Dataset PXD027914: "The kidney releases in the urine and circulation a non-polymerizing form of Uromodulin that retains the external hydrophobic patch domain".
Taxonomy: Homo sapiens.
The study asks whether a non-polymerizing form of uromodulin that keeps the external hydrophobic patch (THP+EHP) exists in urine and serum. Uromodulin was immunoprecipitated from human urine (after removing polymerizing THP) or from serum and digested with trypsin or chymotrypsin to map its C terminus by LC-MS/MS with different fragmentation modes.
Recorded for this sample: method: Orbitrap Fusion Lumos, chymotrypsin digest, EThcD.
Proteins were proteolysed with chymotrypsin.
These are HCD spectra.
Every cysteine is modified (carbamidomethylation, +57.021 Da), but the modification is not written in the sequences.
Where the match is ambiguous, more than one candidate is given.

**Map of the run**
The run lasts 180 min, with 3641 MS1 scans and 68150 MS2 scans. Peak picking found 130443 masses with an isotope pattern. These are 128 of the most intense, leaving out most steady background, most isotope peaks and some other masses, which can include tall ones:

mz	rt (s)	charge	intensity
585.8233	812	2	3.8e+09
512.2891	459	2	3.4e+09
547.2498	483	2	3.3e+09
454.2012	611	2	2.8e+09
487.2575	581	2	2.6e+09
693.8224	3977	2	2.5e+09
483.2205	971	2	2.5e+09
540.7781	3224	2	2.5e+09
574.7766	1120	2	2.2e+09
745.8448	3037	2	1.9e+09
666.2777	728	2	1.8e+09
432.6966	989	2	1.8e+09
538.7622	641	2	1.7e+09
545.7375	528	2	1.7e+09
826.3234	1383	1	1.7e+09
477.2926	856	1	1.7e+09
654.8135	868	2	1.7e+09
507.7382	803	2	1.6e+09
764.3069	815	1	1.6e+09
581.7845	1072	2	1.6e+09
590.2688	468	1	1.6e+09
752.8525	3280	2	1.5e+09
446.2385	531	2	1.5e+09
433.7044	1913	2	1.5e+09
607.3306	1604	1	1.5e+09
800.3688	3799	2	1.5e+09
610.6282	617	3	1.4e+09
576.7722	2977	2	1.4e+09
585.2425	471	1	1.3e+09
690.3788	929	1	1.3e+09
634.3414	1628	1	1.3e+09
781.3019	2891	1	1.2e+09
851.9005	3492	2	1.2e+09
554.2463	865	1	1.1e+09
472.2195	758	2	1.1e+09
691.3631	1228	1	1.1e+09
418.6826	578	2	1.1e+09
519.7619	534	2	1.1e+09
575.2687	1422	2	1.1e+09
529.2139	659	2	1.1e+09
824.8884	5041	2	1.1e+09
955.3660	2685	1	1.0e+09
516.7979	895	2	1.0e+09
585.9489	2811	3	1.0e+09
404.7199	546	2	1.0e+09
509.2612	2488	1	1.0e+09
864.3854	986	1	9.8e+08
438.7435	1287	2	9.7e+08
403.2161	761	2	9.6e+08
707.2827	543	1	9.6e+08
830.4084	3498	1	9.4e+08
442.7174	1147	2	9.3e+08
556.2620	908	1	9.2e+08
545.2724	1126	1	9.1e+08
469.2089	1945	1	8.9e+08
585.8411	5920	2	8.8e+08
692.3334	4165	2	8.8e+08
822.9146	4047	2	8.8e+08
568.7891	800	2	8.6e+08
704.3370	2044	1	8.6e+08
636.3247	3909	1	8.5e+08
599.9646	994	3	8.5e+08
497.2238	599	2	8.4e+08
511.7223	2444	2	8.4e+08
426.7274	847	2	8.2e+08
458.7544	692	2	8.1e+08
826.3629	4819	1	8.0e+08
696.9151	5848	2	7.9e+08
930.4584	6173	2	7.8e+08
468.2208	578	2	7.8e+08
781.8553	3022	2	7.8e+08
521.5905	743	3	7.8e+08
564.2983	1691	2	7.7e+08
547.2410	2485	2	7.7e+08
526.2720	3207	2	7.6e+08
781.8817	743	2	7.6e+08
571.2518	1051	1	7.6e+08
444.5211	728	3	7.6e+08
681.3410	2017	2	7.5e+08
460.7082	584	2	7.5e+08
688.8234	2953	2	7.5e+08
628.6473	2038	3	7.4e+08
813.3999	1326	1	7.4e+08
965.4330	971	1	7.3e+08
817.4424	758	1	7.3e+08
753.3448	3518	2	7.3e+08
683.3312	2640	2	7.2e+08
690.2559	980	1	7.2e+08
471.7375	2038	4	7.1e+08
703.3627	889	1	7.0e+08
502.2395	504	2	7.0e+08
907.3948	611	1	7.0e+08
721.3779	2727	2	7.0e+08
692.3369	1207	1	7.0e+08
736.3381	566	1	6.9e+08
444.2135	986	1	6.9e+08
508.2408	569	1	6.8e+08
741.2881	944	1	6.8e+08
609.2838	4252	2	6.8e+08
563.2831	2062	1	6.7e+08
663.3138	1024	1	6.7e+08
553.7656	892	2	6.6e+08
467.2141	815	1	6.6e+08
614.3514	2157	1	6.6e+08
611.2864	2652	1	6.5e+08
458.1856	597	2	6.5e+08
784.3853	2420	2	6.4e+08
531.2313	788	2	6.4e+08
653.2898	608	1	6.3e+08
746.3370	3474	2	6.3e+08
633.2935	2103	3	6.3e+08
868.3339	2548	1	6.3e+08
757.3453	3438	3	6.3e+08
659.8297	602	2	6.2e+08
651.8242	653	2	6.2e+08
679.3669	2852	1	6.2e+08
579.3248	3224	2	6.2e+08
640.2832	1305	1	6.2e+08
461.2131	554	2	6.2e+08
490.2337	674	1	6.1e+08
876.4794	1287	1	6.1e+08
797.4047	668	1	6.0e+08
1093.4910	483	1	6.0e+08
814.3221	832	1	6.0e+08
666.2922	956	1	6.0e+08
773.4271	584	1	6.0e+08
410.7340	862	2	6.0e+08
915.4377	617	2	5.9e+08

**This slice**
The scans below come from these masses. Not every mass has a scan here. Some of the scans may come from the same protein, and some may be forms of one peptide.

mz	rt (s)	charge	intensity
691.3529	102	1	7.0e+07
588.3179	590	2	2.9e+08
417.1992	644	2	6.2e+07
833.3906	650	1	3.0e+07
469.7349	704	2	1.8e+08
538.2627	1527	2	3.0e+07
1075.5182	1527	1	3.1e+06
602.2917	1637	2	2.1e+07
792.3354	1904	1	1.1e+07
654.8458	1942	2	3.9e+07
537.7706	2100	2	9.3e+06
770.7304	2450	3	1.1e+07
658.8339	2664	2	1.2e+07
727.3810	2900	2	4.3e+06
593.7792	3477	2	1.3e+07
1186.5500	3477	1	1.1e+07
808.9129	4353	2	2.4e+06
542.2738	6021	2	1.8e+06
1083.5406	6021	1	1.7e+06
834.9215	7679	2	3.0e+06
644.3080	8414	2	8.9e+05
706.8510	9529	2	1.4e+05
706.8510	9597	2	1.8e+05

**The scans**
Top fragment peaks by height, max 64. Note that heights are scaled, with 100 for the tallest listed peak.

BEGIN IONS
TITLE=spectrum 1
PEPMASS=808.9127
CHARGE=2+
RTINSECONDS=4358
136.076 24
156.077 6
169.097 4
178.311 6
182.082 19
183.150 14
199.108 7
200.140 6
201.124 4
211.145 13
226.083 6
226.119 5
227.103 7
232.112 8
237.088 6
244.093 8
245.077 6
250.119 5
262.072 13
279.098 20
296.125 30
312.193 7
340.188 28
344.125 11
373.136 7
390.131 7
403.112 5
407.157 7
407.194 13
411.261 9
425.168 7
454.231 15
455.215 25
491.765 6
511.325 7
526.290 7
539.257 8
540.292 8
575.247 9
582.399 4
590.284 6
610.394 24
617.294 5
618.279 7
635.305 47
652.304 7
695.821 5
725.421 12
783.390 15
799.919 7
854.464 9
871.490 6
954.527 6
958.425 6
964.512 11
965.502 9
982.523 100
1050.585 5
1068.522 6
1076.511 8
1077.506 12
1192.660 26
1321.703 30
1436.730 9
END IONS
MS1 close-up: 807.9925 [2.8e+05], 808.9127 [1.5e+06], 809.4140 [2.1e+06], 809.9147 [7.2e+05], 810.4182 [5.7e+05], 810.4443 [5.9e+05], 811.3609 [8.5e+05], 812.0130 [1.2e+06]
Possible identities:
1. KAPTLVDEQPLENY [very strong]
From: Pepsin A-3 (PGA3, P0DJD8)
Marked peaks: {"b9+": 982.523, "y5+": 635.305, "y2+": 296.125, "b12+": 1321.703, "int PLE": 340.188, "b11+": 1192.660, "immonium Y": 136.076, "b6+": 610.394, "y2-NH3+": 279.098, "y1+": 182.082, "int PLEN": 454.231, "int PL-CO": 183.150, "int PL": 211.145, "b7+": 725.421, "b9-H2O+": 964.512, "int PTLV": 411.261, "b8+": 854.464, "b9-NH3+": 965.502, "b10++": 540.292, "int EN": 244.093, "y5-NH3+": 618.279, "b5+": 511.325, "y3-H2O+": 407.157, "int PTLVD": 526.290, "y3+": 425.168, "int DEQ": 373.136, "int PTL": 312.193, "int PT": 199.108, "b2+": 200.140, "int DE": 245.077, "b9++": 491.765, "a9+": 954.527, "int EN-H2O": 226.083, "y5-H2O+": 617.294, "int QP": 226.119, "int AP": 169.097, "a6+": 582.399}

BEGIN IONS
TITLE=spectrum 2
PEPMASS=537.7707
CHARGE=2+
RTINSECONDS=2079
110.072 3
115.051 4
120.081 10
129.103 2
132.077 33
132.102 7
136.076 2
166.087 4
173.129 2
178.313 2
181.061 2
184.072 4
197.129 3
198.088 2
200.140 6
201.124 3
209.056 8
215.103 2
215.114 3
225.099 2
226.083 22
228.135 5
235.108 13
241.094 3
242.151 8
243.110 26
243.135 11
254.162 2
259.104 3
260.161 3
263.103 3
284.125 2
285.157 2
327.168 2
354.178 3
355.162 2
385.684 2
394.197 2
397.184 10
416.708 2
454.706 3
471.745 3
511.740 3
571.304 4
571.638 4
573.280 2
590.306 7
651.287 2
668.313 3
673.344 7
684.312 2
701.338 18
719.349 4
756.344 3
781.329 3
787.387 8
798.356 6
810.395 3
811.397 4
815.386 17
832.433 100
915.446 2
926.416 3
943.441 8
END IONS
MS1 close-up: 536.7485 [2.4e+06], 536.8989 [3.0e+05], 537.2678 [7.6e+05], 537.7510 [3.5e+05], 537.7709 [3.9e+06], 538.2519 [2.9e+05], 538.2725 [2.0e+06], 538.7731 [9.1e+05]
Possible identities:
1. NQPRDGFQL [strong]
From: Plasma serine protease inhibitor (SERPINA5, P05154)
Marked peaks: {"y7+": 832.433, "b2+": 243.110, "b2-NH3+": 226.083, "int PRDGFQ": 701.338, "b7+": 815.386, "y2-NH3+": 243.135, "immonium F": 120.081, "b8+": 943.441, "y2-H2O+": 242.151, "a7+": 787.387, "y1+": 132.102, "b7-NH3+": 798.356, "a2+": 215.114, "b6+": 668.313, "y2+": 260.161, "b8-NH3+": 926.416, "y8-H2O++": 471.745, "a8+": 915.446, "int PRDGF": 573.280, "int PR": 254.162, "b6-NH3+": 651.287, "b2-H2O+": 225.099}

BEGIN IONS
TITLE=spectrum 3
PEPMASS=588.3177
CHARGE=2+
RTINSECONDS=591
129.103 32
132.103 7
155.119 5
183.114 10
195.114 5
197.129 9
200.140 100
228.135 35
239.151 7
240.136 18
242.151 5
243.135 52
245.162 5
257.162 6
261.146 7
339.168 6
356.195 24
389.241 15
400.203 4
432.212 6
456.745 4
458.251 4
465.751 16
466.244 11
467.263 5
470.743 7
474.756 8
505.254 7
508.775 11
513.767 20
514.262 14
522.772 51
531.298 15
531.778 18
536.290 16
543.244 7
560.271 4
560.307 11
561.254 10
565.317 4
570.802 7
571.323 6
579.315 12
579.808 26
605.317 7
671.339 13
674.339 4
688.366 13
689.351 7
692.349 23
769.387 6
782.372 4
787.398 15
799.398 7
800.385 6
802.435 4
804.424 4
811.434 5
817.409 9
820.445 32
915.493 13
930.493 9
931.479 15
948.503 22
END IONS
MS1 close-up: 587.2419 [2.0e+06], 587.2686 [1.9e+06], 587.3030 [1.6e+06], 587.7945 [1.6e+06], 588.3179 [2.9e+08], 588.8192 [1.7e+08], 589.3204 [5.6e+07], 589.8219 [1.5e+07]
Possible identities:
1. NLQKSSEKEL [very strong]
From: Plasma serine protease inhibitor (SERPINA5, P05154)
Marked peaks: {"a2+": 200.140, "y2-H2O+": 243.135, "b9++": 522.772, "b2+": 228.135, "y7+": 820.445, "precursor-NH3++": 579.808, "b3+": 356.195, "y6+": 692.349, "y8+": 948.503, "b9-H2O++": 513.767, "y8-H2O++": 465.751, "b7+": 787.398, "y3+": 389.241, "y8-NH3+": 931.479, "y9++": 531.298, "b9-NH3++": 514.262, "b8+": 915.493, "precursor-H2O++": 579.315, "y8-NH3++": 466.244, "y8-H2O+": 930.493, "y8++": 474.756, "y2+": 261.146, "y1+": 132.103, "y5+": 605.317, "b3-NH3+": 339.168, "int KSSE": 432.212, "int QK": 257.162, "b5+": 571.323, "b7-H2O+": 769.387, "int LQ": 242.151, "b4-NH3+": 467.263, "b8++": 458.251, "y7-H2O+": 802.435, "y6-H2O+": 674.339}

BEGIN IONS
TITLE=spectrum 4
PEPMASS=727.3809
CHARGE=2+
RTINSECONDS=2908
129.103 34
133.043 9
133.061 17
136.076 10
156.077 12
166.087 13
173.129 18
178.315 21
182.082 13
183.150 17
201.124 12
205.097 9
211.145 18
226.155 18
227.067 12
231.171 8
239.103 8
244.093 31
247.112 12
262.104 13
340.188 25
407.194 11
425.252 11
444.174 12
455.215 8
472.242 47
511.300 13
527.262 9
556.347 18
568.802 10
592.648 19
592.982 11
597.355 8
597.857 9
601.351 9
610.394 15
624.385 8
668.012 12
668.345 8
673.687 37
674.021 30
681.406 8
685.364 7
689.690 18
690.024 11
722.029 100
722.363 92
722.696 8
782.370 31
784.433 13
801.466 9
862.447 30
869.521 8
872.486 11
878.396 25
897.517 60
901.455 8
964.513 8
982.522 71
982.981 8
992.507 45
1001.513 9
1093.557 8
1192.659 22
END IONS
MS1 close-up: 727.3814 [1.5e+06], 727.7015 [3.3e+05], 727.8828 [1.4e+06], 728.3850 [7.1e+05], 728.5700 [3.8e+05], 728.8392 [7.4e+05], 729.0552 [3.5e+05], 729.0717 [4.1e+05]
Compared with scan 1, this peptide measures about 163.06 Da lighter. The peaks in common include scan 1's b6+, b9+ and b11+. Shifted by that mass: scan 1's y2+ to 133.061 (y1+ here), y3+ to 262.104 (y2+ here), y5+ to 472.242 (y4+ here).
Possible identities:
1. KAPTLVDEQPLEN [strong]
From: Pepsin A-3 (PGA3, P0DJD8)
Marked peaks: {"b9+": 982.522, "y4+": 472.242, "y2-H2O+": 244.093, "b11+": 1192.659, "y1+": 133.061, "b6+": 610.394, "y2+": 262.104, "y4-NH3+": 455.215, "b9-H2O+": 964.513}

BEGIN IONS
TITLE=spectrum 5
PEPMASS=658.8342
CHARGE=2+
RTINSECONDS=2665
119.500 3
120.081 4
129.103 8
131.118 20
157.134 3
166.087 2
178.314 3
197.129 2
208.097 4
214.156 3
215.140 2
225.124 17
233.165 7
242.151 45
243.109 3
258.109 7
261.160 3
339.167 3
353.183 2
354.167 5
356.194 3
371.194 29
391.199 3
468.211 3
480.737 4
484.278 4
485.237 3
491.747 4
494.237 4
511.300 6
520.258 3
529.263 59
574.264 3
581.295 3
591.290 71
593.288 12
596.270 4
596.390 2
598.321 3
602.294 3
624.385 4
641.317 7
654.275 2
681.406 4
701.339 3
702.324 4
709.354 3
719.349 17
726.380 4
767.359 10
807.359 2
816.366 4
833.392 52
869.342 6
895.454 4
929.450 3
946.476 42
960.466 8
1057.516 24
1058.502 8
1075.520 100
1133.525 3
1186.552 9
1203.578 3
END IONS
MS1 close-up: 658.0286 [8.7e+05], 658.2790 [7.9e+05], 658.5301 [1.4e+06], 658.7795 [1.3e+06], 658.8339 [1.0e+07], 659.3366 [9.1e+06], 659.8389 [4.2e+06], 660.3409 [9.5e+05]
Possible identities:
1. LQELNQPRDGF [very strong]
From: Plasma serine protease inhibitor (SERPINA5, P05154)
Marked peaks: {"y9+": 1075.520, "y5+": 591.290, "y9-H2O++": 529.263, "y7+": 833.392, "b2+": 242.151, "y8+": 946.476, "b3+": 371.194, "y9-H2O+": 1057.516, "y6+": 719.349, "b2-NH3+": 225.124, "y10-H2O++": 593.288, "y10-NH3+": 1186.552, "y9-NH3+": 1058.502, "int QE": 258.109, "b3-NH3+": 354.167, "y6-NH3+": 702.324, "y7-NH3+": 816.366, "immonium F": 120.081, "b4+": 484.278, "b6+": 726.380, "y4+": 494.237, "y5-NH3+": 574.264, "y8-NH3+": 929.450, "int QELN": 485.237, "a2+": 214.156, "y10+": 1203.578, "b5+": 598.321, "b6-NH3+": 709.354, "y6-H2O+": 701.339, "int NQ": 243.109, "y10++": 602.294, "b5-NH3+": 581.295, "int LNQ": 356.194, "b3-H2O+": 353.183, "y1+": 166.087}

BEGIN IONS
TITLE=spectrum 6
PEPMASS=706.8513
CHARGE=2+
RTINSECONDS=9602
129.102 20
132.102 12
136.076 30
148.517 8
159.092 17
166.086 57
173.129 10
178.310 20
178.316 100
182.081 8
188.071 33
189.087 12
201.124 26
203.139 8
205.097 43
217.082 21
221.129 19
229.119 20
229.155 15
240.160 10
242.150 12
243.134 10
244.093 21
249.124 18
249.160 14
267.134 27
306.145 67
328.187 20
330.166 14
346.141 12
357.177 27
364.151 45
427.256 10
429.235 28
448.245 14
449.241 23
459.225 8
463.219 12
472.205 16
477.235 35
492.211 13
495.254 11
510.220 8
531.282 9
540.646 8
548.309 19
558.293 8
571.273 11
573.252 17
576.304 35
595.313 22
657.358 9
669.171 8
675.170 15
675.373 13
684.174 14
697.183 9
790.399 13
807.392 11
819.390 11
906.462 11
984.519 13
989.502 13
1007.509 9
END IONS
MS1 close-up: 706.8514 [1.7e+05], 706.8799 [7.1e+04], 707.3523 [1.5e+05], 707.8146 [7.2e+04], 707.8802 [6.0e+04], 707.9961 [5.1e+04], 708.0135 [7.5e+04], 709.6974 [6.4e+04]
Possible identities:
1. FTDLVVDLQDTF [very strong]
From: Plasma serine protease inhibitor (SERPINA5, P05154)
Marked peaks: {"y1+": 166.086, "b3+": 364.151, "b5+": 576.304, "b4+": 477.235, "int TDLV": 429.235, "int DLQ": 357.177, "y2+": 267.134, "a4+": 449.241, "int DLV": 328.187, "a5+": 548.309, "a2+": 221.129, "b2+": 249.124, "int DLQD": 472.205, "int TDL": 330.166, "y4-H2O+": 492.211, "b7+": 790.399, "b6+": 675.373, "b3-H2O+": 346.141, "y7-H2O+": 819.390, "int DLVV": 427.256, "b6-H2O+": 657.358, "b4-H2O+": 459.225, "b5-H2O+": 558.293, "y4+": 510.220}

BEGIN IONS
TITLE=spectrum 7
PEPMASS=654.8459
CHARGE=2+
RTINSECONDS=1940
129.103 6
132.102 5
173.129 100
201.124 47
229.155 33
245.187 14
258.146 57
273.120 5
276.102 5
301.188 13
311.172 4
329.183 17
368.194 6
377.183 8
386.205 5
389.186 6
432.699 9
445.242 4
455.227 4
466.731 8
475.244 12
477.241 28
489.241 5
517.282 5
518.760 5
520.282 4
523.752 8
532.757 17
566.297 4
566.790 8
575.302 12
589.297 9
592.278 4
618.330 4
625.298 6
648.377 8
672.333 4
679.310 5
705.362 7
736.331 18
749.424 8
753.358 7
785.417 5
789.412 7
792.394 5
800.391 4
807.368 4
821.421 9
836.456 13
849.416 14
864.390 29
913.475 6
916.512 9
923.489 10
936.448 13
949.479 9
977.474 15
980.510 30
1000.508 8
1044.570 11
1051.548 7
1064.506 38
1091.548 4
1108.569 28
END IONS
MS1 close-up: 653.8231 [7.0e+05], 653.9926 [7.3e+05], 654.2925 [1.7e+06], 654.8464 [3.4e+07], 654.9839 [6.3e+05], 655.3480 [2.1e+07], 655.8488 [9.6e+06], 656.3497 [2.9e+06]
Possible identities:
1. SLGAGSSTKM(+15.99)QIL [very strong]
From: Plasma serine protease inhibitor (SERPINA5, P05154)
Marked peaks: {"a2+": 173.129, "b3+": 258.146, "b2+": 201.124, "b11+": 1064.506, "y9+": 980.510, "y11+": 1108.569, "b11++": 532.757, "b4+": 329.183, "y2+": 245.187, "b10+": 936.448, "a4+": 301.188, "y7+": 836.456, "y11-CH4SO+": 1044.570, "y8+": 923.489, "b12++": 589.297, "y9-CH4SO+": 916.512, "y6+": 749.424, "b11-H2O++": 523.752, "b11-CH4SO+": 1000.508, "y5+": 648.377, "b9+": 789.412, "y10+": 1051.548, "b5-H2O+": 368.194, "int M(+15.99)QI": 389.186, "y1+": 132.102, "int M(+15.99)Q": 276.102, "b5+": 386.205, "int GAGS": 273.120, "int KM(+15.99)QI": 517.282, "b6-H2O+": 455.227, "b4-H2O+": 311.172, "y4+": 520.282, "y11-NH3+": 1091.548}

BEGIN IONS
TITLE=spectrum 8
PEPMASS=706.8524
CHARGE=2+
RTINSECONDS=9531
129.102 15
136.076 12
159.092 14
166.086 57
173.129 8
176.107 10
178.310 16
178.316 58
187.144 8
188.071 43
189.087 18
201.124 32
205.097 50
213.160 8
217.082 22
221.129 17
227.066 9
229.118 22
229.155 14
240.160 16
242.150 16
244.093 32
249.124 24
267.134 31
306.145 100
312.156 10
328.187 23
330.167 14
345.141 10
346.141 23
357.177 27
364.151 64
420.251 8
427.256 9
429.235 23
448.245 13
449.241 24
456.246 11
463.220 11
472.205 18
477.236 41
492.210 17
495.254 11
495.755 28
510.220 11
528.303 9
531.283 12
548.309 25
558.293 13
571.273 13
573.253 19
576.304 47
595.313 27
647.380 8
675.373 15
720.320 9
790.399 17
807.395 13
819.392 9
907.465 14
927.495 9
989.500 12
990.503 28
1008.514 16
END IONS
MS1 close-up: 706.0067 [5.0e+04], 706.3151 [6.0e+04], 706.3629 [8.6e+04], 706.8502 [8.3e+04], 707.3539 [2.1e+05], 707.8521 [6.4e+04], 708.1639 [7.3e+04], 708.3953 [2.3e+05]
The same precursor as scan 6. Shared peaks include scan 6's b3+, b4+, b5+, b6+, b7+, y1+, y2+ and y4+.
Possible identities:
1. FTDLVVDLQDTF [very strong]
From: Plasma serine protease inhibitor (SERPINA5, P05154)
Marked peaks: {"b3+": 364.151, "y1+": 166.086, "b5+": 576.304, "b4+": 477.236, "y2+": 267.134, "int DLQ": 357.177, "a5+": 548.309, "a4+": 449.241, "b2+": 249.124, "int TDLV": 429.235, "b3-H2O+": 346.141, "int DLV": 328.187, "int DLQD": 472.205, "b7+": 790.399, "y4-H2O+": 492.210, "a2+": 221.129, "b6+": 675.373, "int TDL": 330.167, "b5-H2O+": 558.293, "y4+": 510.220, "int VDLQ": 456.246, "int QDT": 345.141, "int TDL-H2O": 312.156, "y7-H2O+": 819.392, "int DLVV": 427.256, "y6-H2O+": 720.320, "a6+": 647.380}

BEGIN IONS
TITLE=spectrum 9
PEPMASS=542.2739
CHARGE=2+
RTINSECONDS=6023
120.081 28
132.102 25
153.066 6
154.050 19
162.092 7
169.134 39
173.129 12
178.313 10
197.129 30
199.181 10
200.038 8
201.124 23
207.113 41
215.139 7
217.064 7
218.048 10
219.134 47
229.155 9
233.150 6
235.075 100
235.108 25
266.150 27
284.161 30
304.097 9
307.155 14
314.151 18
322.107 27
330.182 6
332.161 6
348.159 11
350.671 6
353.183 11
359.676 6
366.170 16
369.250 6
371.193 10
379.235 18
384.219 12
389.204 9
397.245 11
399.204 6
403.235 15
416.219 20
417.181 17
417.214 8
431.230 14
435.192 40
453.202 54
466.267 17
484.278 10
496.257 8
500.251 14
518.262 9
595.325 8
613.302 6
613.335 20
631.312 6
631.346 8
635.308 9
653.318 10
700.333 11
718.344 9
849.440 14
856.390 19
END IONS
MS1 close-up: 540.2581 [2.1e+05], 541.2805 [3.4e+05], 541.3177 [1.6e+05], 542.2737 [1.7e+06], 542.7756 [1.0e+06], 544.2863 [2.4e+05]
Possible identities:
1. FSPVSISM(+15.99)SL [very strong]
From: Plasma serine protease inhibitor (SERPINA5, P05154)
Marked peaks: {"int SM(+15.99)": 235.075, "y4+": 453.202, "y2+": 219.134, "a2+": 207.113, "y4-H2O+": 435.192, "int PV-CO": 169.134, "int PV": 197.129, "int SPV": 284.161, "immonium F": 120.081, "int SPV-H2O": 266.150, "int SM(+15.99)S": 322.107, "y1+": 132.102, "b2+": 235.108, "y2-H2O+": 201.124, "b6-H2O+": 613.335, "b3-H2O+": 314.151, "y3+": 366.170, "a4+": 403.235, "b5-H2O+": 500.251, "b4+": 431.230, "y8+": 849.440, "y3-H2O+": 348.159, "int PVSI": 397.245, "int SPVS": 371.193, "int PVSIS": 484.278, "y6+": 653.318, "y6-H2O+": 635.308, "y4-CH4SO+": 389.204, "int SM(+15.99)S-H2O": 304.097, "b5+": 518.262, "b6+": 631.346, "int SM(+15.99)-H2O": 217.064, "int PVSISM(+15.99)": 631.312, "b3+": 332.161}

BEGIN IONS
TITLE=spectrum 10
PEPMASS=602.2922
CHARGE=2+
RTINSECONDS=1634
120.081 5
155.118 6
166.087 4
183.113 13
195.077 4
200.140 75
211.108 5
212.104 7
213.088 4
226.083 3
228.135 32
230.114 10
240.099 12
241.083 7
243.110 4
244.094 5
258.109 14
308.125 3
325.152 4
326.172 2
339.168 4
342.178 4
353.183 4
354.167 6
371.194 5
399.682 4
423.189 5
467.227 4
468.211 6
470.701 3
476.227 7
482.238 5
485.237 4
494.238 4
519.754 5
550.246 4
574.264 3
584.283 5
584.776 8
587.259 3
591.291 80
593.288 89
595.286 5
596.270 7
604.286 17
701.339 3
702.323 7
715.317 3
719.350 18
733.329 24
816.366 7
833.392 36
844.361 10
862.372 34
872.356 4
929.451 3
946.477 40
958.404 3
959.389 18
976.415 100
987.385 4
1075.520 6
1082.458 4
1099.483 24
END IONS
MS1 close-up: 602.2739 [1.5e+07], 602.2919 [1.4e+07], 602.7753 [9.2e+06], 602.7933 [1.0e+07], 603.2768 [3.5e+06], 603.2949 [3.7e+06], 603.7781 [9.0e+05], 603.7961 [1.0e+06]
Relative to scan 5, the neutral mass is about 113.08 Da lighter. Shared peaks include that scan's y1+, y4+, y5+, y6+, y7+, y8+ and y9+. Shifted by that mass: that scan's b3+ to 258.109 (b2+ here), b4+ to 371.194 (b3+ here), b5+ to 485.237 (b4+ here).
Possible identities:
1. QELNQPRDGF [very strong]
From: Plasma serine protease inhibitor (SERPINA5, P05154)
Marked peaks: {"precursor-H2O++": 593.288, "y5+": 591.291, "int LN-CO": 200.140, "y8+": 946.477, "y7+": 833.392, "int LN": 228.135, "y6+": 719.350, "b2+": 258.109, "b2-H2O+": 240.099, "a2+": 230.114, "b5-NH3+": 596.270, "y6-NH3+": 702.323, "y4-H2O+": 476.227, "b2-NH3+": 241.083, "y7-NH3+": 816.366, "b4-NH3+": 468.211, "y9+": 1075.520, "b3-NH3+": 354.167, "b3+": 371.194, "b8-H2O++": 482.238, "b9++": 519.754, "b5-H2O+": 595.286, "immonium F": 120.081, "y4+": 494.238, "b3-H2O+": 353.183, "b4+": 485.237, "int NQ": 243.110, "y1+": 166.087, "b4-H2O+": 467.227, "y5-NH3+": 574.264, "y6-H2O+": 701.339, "y8-NH3+": 929.451}

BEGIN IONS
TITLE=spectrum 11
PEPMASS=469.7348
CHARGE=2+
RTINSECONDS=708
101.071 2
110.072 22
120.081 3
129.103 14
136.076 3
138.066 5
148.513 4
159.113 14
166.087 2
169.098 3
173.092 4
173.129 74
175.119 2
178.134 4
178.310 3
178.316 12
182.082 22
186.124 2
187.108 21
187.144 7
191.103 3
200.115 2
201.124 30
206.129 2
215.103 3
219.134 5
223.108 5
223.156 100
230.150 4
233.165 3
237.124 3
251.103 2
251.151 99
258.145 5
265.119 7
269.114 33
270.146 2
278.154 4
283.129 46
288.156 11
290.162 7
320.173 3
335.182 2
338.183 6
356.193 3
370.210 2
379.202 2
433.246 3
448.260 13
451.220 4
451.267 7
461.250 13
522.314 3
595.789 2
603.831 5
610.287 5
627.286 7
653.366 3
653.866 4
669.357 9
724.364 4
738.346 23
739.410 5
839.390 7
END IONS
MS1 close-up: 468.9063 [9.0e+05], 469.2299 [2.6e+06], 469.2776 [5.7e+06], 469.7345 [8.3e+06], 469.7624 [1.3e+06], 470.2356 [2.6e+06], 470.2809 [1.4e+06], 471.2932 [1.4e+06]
Against scan 7, the neutral mass is about 370.22 Da lighter. The peaks in common include that scan's b2+ and b3+. Moved by the same mass: that scan's y5+ to 278.154 (y2+ here), y6+ to 379.202 (y3+ here), y9+ to 610.287 (y6+ here), y11+ to 738.346 (y8+ here).
Possible identities:
1. SLGAGSSTKM [moderate]
From: Plasma serine protease inhibitor (SERPINA5, P05154), if the peptide is right
Marked peaks: {"a2+": 173.129, "b2+": 201.124, "y8+": 738.346, "b3+": 258.145, "y6+": 610.287, "a3+": 230.150, "y2+": 278.154, "y3+": 379.202}

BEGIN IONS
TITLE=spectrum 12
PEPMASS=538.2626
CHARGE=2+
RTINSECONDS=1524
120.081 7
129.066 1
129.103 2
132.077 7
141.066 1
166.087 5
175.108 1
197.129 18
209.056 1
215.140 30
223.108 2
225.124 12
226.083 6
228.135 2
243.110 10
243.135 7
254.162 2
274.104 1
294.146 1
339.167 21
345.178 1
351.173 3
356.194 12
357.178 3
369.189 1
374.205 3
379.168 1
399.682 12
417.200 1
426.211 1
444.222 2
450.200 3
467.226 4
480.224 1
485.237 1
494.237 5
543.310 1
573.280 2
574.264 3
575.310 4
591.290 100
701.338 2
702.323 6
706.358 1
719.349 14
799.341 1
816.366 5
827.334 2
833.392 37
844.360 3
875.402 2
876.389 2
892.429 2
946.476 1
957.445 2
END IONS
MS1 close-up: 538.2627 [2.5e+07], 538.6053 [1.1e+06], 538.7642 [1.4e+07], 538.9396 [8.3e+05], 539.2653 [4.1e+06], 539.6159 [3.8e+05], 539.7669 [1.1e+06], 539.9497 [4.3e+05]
Relative to scan 10, this peptide measures about 128.06 Da lighter. Shared peaks include that scan's y1+, y4+, y5+, y6+, y7+ and y8+. Moved by the same mass: that scan's b3+ to 243.135 (b2+ here), b4+ to 357.178 (b3+ here).
Possible identities:
1. ELNQPRDGF [very strong]
From: Plasma serine protease inhibitor (SERPINA5, P05154)
Marked peaks: {"y5+": 591.290, "y7+": 833.392, "a2+": 215.140, "b3-H2O+": 339.167, "y6+": 719.349, "b2-H2O+": 225.124, "int LNQ": 356.194, "int NQ": 243.110, "immonium F": 120.081, "b2+": 243.135, "y6-NH3+": 702.323, "y1+": 166.087, "y7-NH3+": 816.366, "y4+": 494.237, "b4-H2O+": 467.226, "y6-H2O++": 351.173, "b3+": 357.178, "y5-NH3+": 574.264, "y5-H2O+": 573.280, "y6-H2O+": 701.338, "int PR": 254.162, "y2+": 223.108, "b8-H2O+": 892.429, "int LN": 228.135, "int PRDG": 426.211, "b4+": 485.237, "y8+": 946.476, "int PRD": 369.189, "y7++": 417.200}

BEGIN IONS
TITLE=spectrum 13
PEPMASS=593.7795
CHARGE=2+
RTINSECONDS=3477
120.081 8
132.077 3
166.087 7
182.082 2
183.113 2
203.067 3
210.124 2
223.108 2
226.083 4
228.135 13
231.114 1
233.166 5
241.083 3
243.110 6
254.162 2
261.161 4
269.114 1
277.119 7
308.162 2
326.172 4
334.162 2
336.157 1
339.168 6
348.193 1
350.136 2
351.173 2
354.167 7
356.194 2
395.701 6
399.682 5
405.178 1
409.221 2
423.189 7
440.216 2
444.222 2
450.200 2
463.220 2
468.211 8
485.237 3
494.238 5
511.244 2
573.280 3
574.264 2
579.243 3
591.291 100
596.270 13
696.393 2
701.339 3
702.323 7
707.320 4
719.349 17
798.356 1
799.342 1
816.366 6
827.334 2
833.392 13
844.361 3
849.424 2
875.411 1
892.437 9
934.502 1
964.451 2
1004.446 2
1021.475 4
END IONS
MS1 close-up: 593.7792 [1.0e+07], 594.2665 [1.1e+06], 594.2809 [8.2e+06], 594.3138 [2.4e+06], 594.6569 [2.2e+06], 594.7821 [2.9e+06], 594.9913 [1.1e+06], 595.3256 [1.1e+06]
Against scan 10, this peptide measures about 17.03 Da lighter. Shared peaks include scan 10's y1+, y4+, y5+, y6+ and y7+. Moved by the same mass, divided by the ion's charge: scan 10's b2+ to 241.083, b3+ to 354.167, b4+ to 468.211, b9++ to 511.244.
Possible identities:
1. (-17.03)-QELNQPRDGF [very strong]
From: Plasma serine protease inhibitor (SERPINA5, P05154)
Marked peaks: {"y5+": 591.291, "y6+": 719.349, "y7+": 833.392, "int LN": 228.135, "b5+": 596.270, "b4+": 468.211, "immonium F": 120.081, "b3+": 354.167, "y1+": 166.087, "y6-NH3+": 702.323, "y7-NH3+": 816.366, "int NQ": 243.110, "y4+": 494.238, "b9+": 1021.475, "a3+": 326.172, "b5-NH3+": 579.243, "b2+": 241.083, "y6-H2O+": 701.339, "y5-H2O+": 573.280, "int ELNQ": 485.237, "b4-H2O+": 450.200, "int LNQ": 356.194, "a4+": 440.216, "int PR": 254.162, "y6-H2O++": 351.173, "y5-NH3+": 574.264, "b9++": 511.244, "y2+": 223.108, "b9-NH3+": 1004.446, "b8+": 964.451, "b7+": 849.424, "b3-H2O+": 336.157}

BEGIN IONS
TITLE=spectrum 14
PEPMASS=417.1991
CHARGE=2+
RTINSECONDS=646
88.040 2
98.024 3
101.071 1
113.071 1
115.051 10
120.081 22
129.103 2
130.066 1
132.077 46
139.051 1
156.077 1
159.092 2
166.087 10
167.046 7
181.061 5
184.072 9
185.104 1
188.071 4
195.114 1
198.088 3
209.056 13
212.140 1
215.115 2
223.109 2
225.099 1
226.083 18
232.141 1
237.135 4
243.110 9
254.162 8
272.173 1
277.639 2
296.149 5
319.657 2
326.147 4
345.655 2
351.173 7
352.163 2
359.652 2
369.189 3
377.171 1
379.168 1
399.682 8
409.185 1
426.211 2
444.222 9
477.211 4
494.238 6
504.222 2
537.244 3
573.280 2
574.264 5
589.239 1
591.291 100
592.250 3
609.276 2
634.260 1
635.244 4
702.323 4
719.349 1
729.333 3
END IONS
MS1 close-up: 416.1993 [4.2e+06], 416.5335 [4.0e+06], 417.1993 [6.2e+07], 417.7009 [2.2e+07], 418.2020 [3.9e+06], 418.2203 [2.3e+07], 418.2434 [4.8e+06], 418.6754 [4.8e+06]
Compared with scan 12, the neutral mass is about 242.13 Da lighter. Recurring here: that scan's y1+, y2+, y4+, y5+ and y6+. Moved by the same mass: that scan's b4+ to 243.110 (b2+ here).
Possible identities:
1. NQPRDGF [very strong]
From: Plasma serine protease inhibitor (SERPINA5, P05154)
Marked peaks: {"y5+": 591.291, "immonium F": 120.081, "b2-NH3+": 226.083, "y1+": 166.087, "b2+": 243.110, "int PR": 254.162, "y6-H2O++": 351.173, "y4+": 494.238, "y5++": 296.149, "y5-NH3+": 574.264, "y4-NH3+": 477.211, "y6-NH3+": 702.323, "b6-NH3++": 326.147, "int PRD": 369.189, "y5-H2O+": 573.280, "int PRDG": 426.211, "y2+": 223.109, "immonium D": 88.040, "a2+": 215.115, "b2-H2O+": 225.099, "y6+": 719.349, "immonium Q": 101.071}

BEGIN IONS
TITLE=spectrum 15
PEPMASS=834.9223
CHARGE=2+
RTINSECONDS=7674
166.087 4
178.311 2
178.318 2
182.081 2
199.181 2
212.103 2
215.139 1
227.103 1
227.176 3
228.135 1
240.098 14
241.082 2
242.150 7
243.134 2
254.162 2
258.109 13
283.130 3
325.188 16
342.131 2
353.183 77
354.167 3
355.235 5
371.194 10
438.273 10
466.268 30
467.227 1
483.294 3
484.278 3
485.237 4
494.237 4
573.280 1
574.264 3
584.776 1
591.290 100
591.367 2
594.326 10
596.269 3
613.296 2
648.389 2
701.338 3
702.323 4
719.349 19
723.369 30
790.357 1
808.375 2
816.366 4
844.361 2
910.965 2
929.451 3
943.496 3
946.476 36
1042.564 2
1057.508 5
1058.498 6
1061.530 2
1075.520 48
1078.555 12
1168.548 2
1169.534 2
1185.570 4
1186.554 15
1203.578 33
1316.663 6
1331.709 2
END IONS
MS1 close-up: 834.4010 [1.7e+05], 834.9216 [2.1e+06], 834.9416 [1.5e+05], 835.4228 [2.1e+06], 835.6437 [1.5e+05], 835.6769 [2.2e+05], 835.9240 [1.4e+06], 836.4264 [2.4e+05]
Relative to scan 13, this peptide measures about 482.29 Da heavier. Shared peaks include that scan's y1+, y4+, y5+ and y6+. Moved by the same mass: scan 13's b2+ to 723.369 (b6+ here), b5+ to 1078.555 (b9+ here), b7+ to 1331.709 (b11+ here).
Possible identities:
1. (-17.03)-QQLLQELNQPRDGF [very strong]
From: Plasma serine protease inhibitor (SERPINA5, P05154)
Marked peaks: {"y5+": 591.290, "b3+": 353.183, "y9+": 1075.520, "y8+": 946.476, "y10+": 1203.578, "b6+": 723.369, "b4+": 466.268, "y6+": 719.349, "a3+": 325.188, "y10-NH3+": 1186.554, "b2+": 240.098, "int QE": 258.109, "b9+": 1078.555, "int LQE": 371.194, "a4+": 438.273, "b5+": 594.326, "int QL": 242.150, "y9-NH3+": 1058.498, "y11+": 1316.663, "int QLL": 355.235, "y9-H2O+": 1057.508, "y6-NH3+": 702.323, "y10-H2O+": 1185.570, "y7-NH3+": 816.366, "y4+": 494.237, "y1+": 166.087, "int QELN": 485.237, "y5-NH3+": 574.264, "int LLQE": 484.278, "y6-H2O+": 701.338, "y8-NH3+": 929.451, "int LL": 227.176, "int QLLQ": 483.294, "b9-NH3+": 1061.530, "int LL-CO": 199.181, "int PR": 254.162, "b11+": 1331.709, "int EL": 243.134, "a2+": 212.103, "int EL-CO": 215.139, "y5-H2O+": 573.280, "int LN": 228.135}

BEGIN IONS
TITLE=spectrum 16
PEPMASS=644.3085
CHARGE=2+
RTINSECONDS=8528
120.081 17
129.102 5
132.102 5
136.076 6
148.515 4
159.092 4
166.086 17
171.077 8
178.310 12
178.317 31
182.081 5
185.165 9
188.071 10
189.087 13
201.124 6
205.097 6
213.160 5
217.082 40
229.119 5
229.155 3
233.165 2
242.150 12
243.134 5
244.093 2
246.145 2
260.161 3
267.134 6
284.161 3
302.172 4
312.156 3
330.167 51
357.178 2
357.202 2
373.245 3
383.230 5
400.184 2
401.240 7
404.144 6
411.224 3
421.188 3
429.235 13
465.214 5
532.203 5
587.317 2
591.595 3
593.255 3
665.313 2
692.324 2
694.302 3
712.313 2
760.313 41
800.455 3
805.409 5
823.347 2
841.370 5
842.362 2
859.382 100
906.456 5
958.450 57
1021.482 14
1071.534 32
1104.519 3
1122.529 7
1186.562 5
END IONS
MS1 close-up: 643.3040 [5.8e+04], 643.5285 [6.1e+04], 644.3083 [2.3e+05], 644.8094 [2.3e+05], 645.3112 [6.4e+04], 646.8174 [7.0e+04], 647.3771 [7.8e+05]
Possible identities:
1. TDLVVDLQDTF plus a sodium ion in place of a proton (+21.982 Da), site not determined [strong]
From: Plasma serine protease inhibitor (SERPINA5, P05154)
Marked peaks: {"y7+": 859.382, "y8+": 958.450, "b3+": 330.167, "y6+": 760.313, "b2+": 217.082, "y9+": 1071.534, "immonium F": 120.081, "y1+": 166.086, "b9+": 1021.482, "b4+": 429.235, "a2+": 189.087, "int LQ": 242.150, "int LV-CO": 185.165, "a4+": 401.240, "b10+": 1122.529, "int DL-CO": 201.124, "y2+": 267.134, "y3+": 404.144, "int DL": 229.119, "int LV": 213.160, "y10+": 1186.562, "y7-H2O+": 841.370, "y4+": 532.203, "a3+": 302.172, "b3-H2O+": 312.156, "b4-H2O+": 411.224, "b10-H2O+": 1104.519, "int DLQ": 357.178, "y7-NH3+": 842.362}

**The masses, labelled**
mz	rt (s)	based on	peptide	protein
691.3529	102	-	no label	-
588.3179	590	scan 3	NLQKSSEKEL	SERPINA5
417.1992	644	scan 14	NQPRDGF	SERPINA5
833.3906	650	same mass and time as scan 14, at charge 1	NQPRDGF	SERPINA5
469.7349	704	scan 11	SLGAGSSTKM (uncertain)	SERPINA5, if the peptide is right
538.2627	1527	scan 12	ELNQPRDGF	SERPINA5
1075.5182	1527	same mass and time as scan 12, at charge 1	ELNQPRDGF	SERPINA5
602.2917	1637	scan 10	QELNQPRDGF	SERPINA5
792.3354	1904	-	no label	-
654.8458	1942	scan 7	SLGAGSSTKM(+15.99)QIL	SERPINA5
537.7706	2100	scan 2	NQPRDGFQL	SERPINA5
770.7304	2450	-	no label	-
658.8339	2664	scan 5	LQELNQPRDGF	SERPINA5
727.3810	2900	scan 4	KAPTLVDEQPLEN	PGA3
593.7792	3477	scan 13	(-17.03)-QELNQPRDGF	SERPINA5
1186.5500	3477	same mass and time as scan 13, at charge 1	(-17.03)-QELNQPRDGF	SERPINA5
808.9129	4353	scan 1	KAPTLVDEQPLENY	PGA3
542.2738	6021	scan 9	FSPVSISM(+15.99)SL	SERPINA5
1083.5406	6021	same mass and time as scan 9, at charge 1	FSPVSISM(+15.99)SL	SERPINA5
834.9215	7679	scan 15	(-17.03)-QQLLQELNQPRDGF	SERPINA5
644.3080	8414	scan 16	TDLVVDLQDTF with a sodium ion in place of a proton (+21.982 Da) (unlocalised)	SERPINA5
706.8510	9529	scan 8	FTDLVVDLQDTF	SERPINA5
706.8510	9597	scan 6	FTDLVVDLQDTF	SERPINA5

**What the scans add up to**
- Scans 1 and 4: 2 peptides of Pepsin A-3 (PGA3, P0DJD8). These scans cover residues 58-71 of its 388 residues.
- Scans 2, 3, 5, 6, 7, 8, 9, 10, 12, 13, 14, 15 and 16: 11 peptides of Plasma serine protease inhibitor (SERPINA5, P05154). These scans cover residues 67-76, 80-92, 98-107, 112-127 and 134-145 of its 406 residues. Scan 11 may belong here too.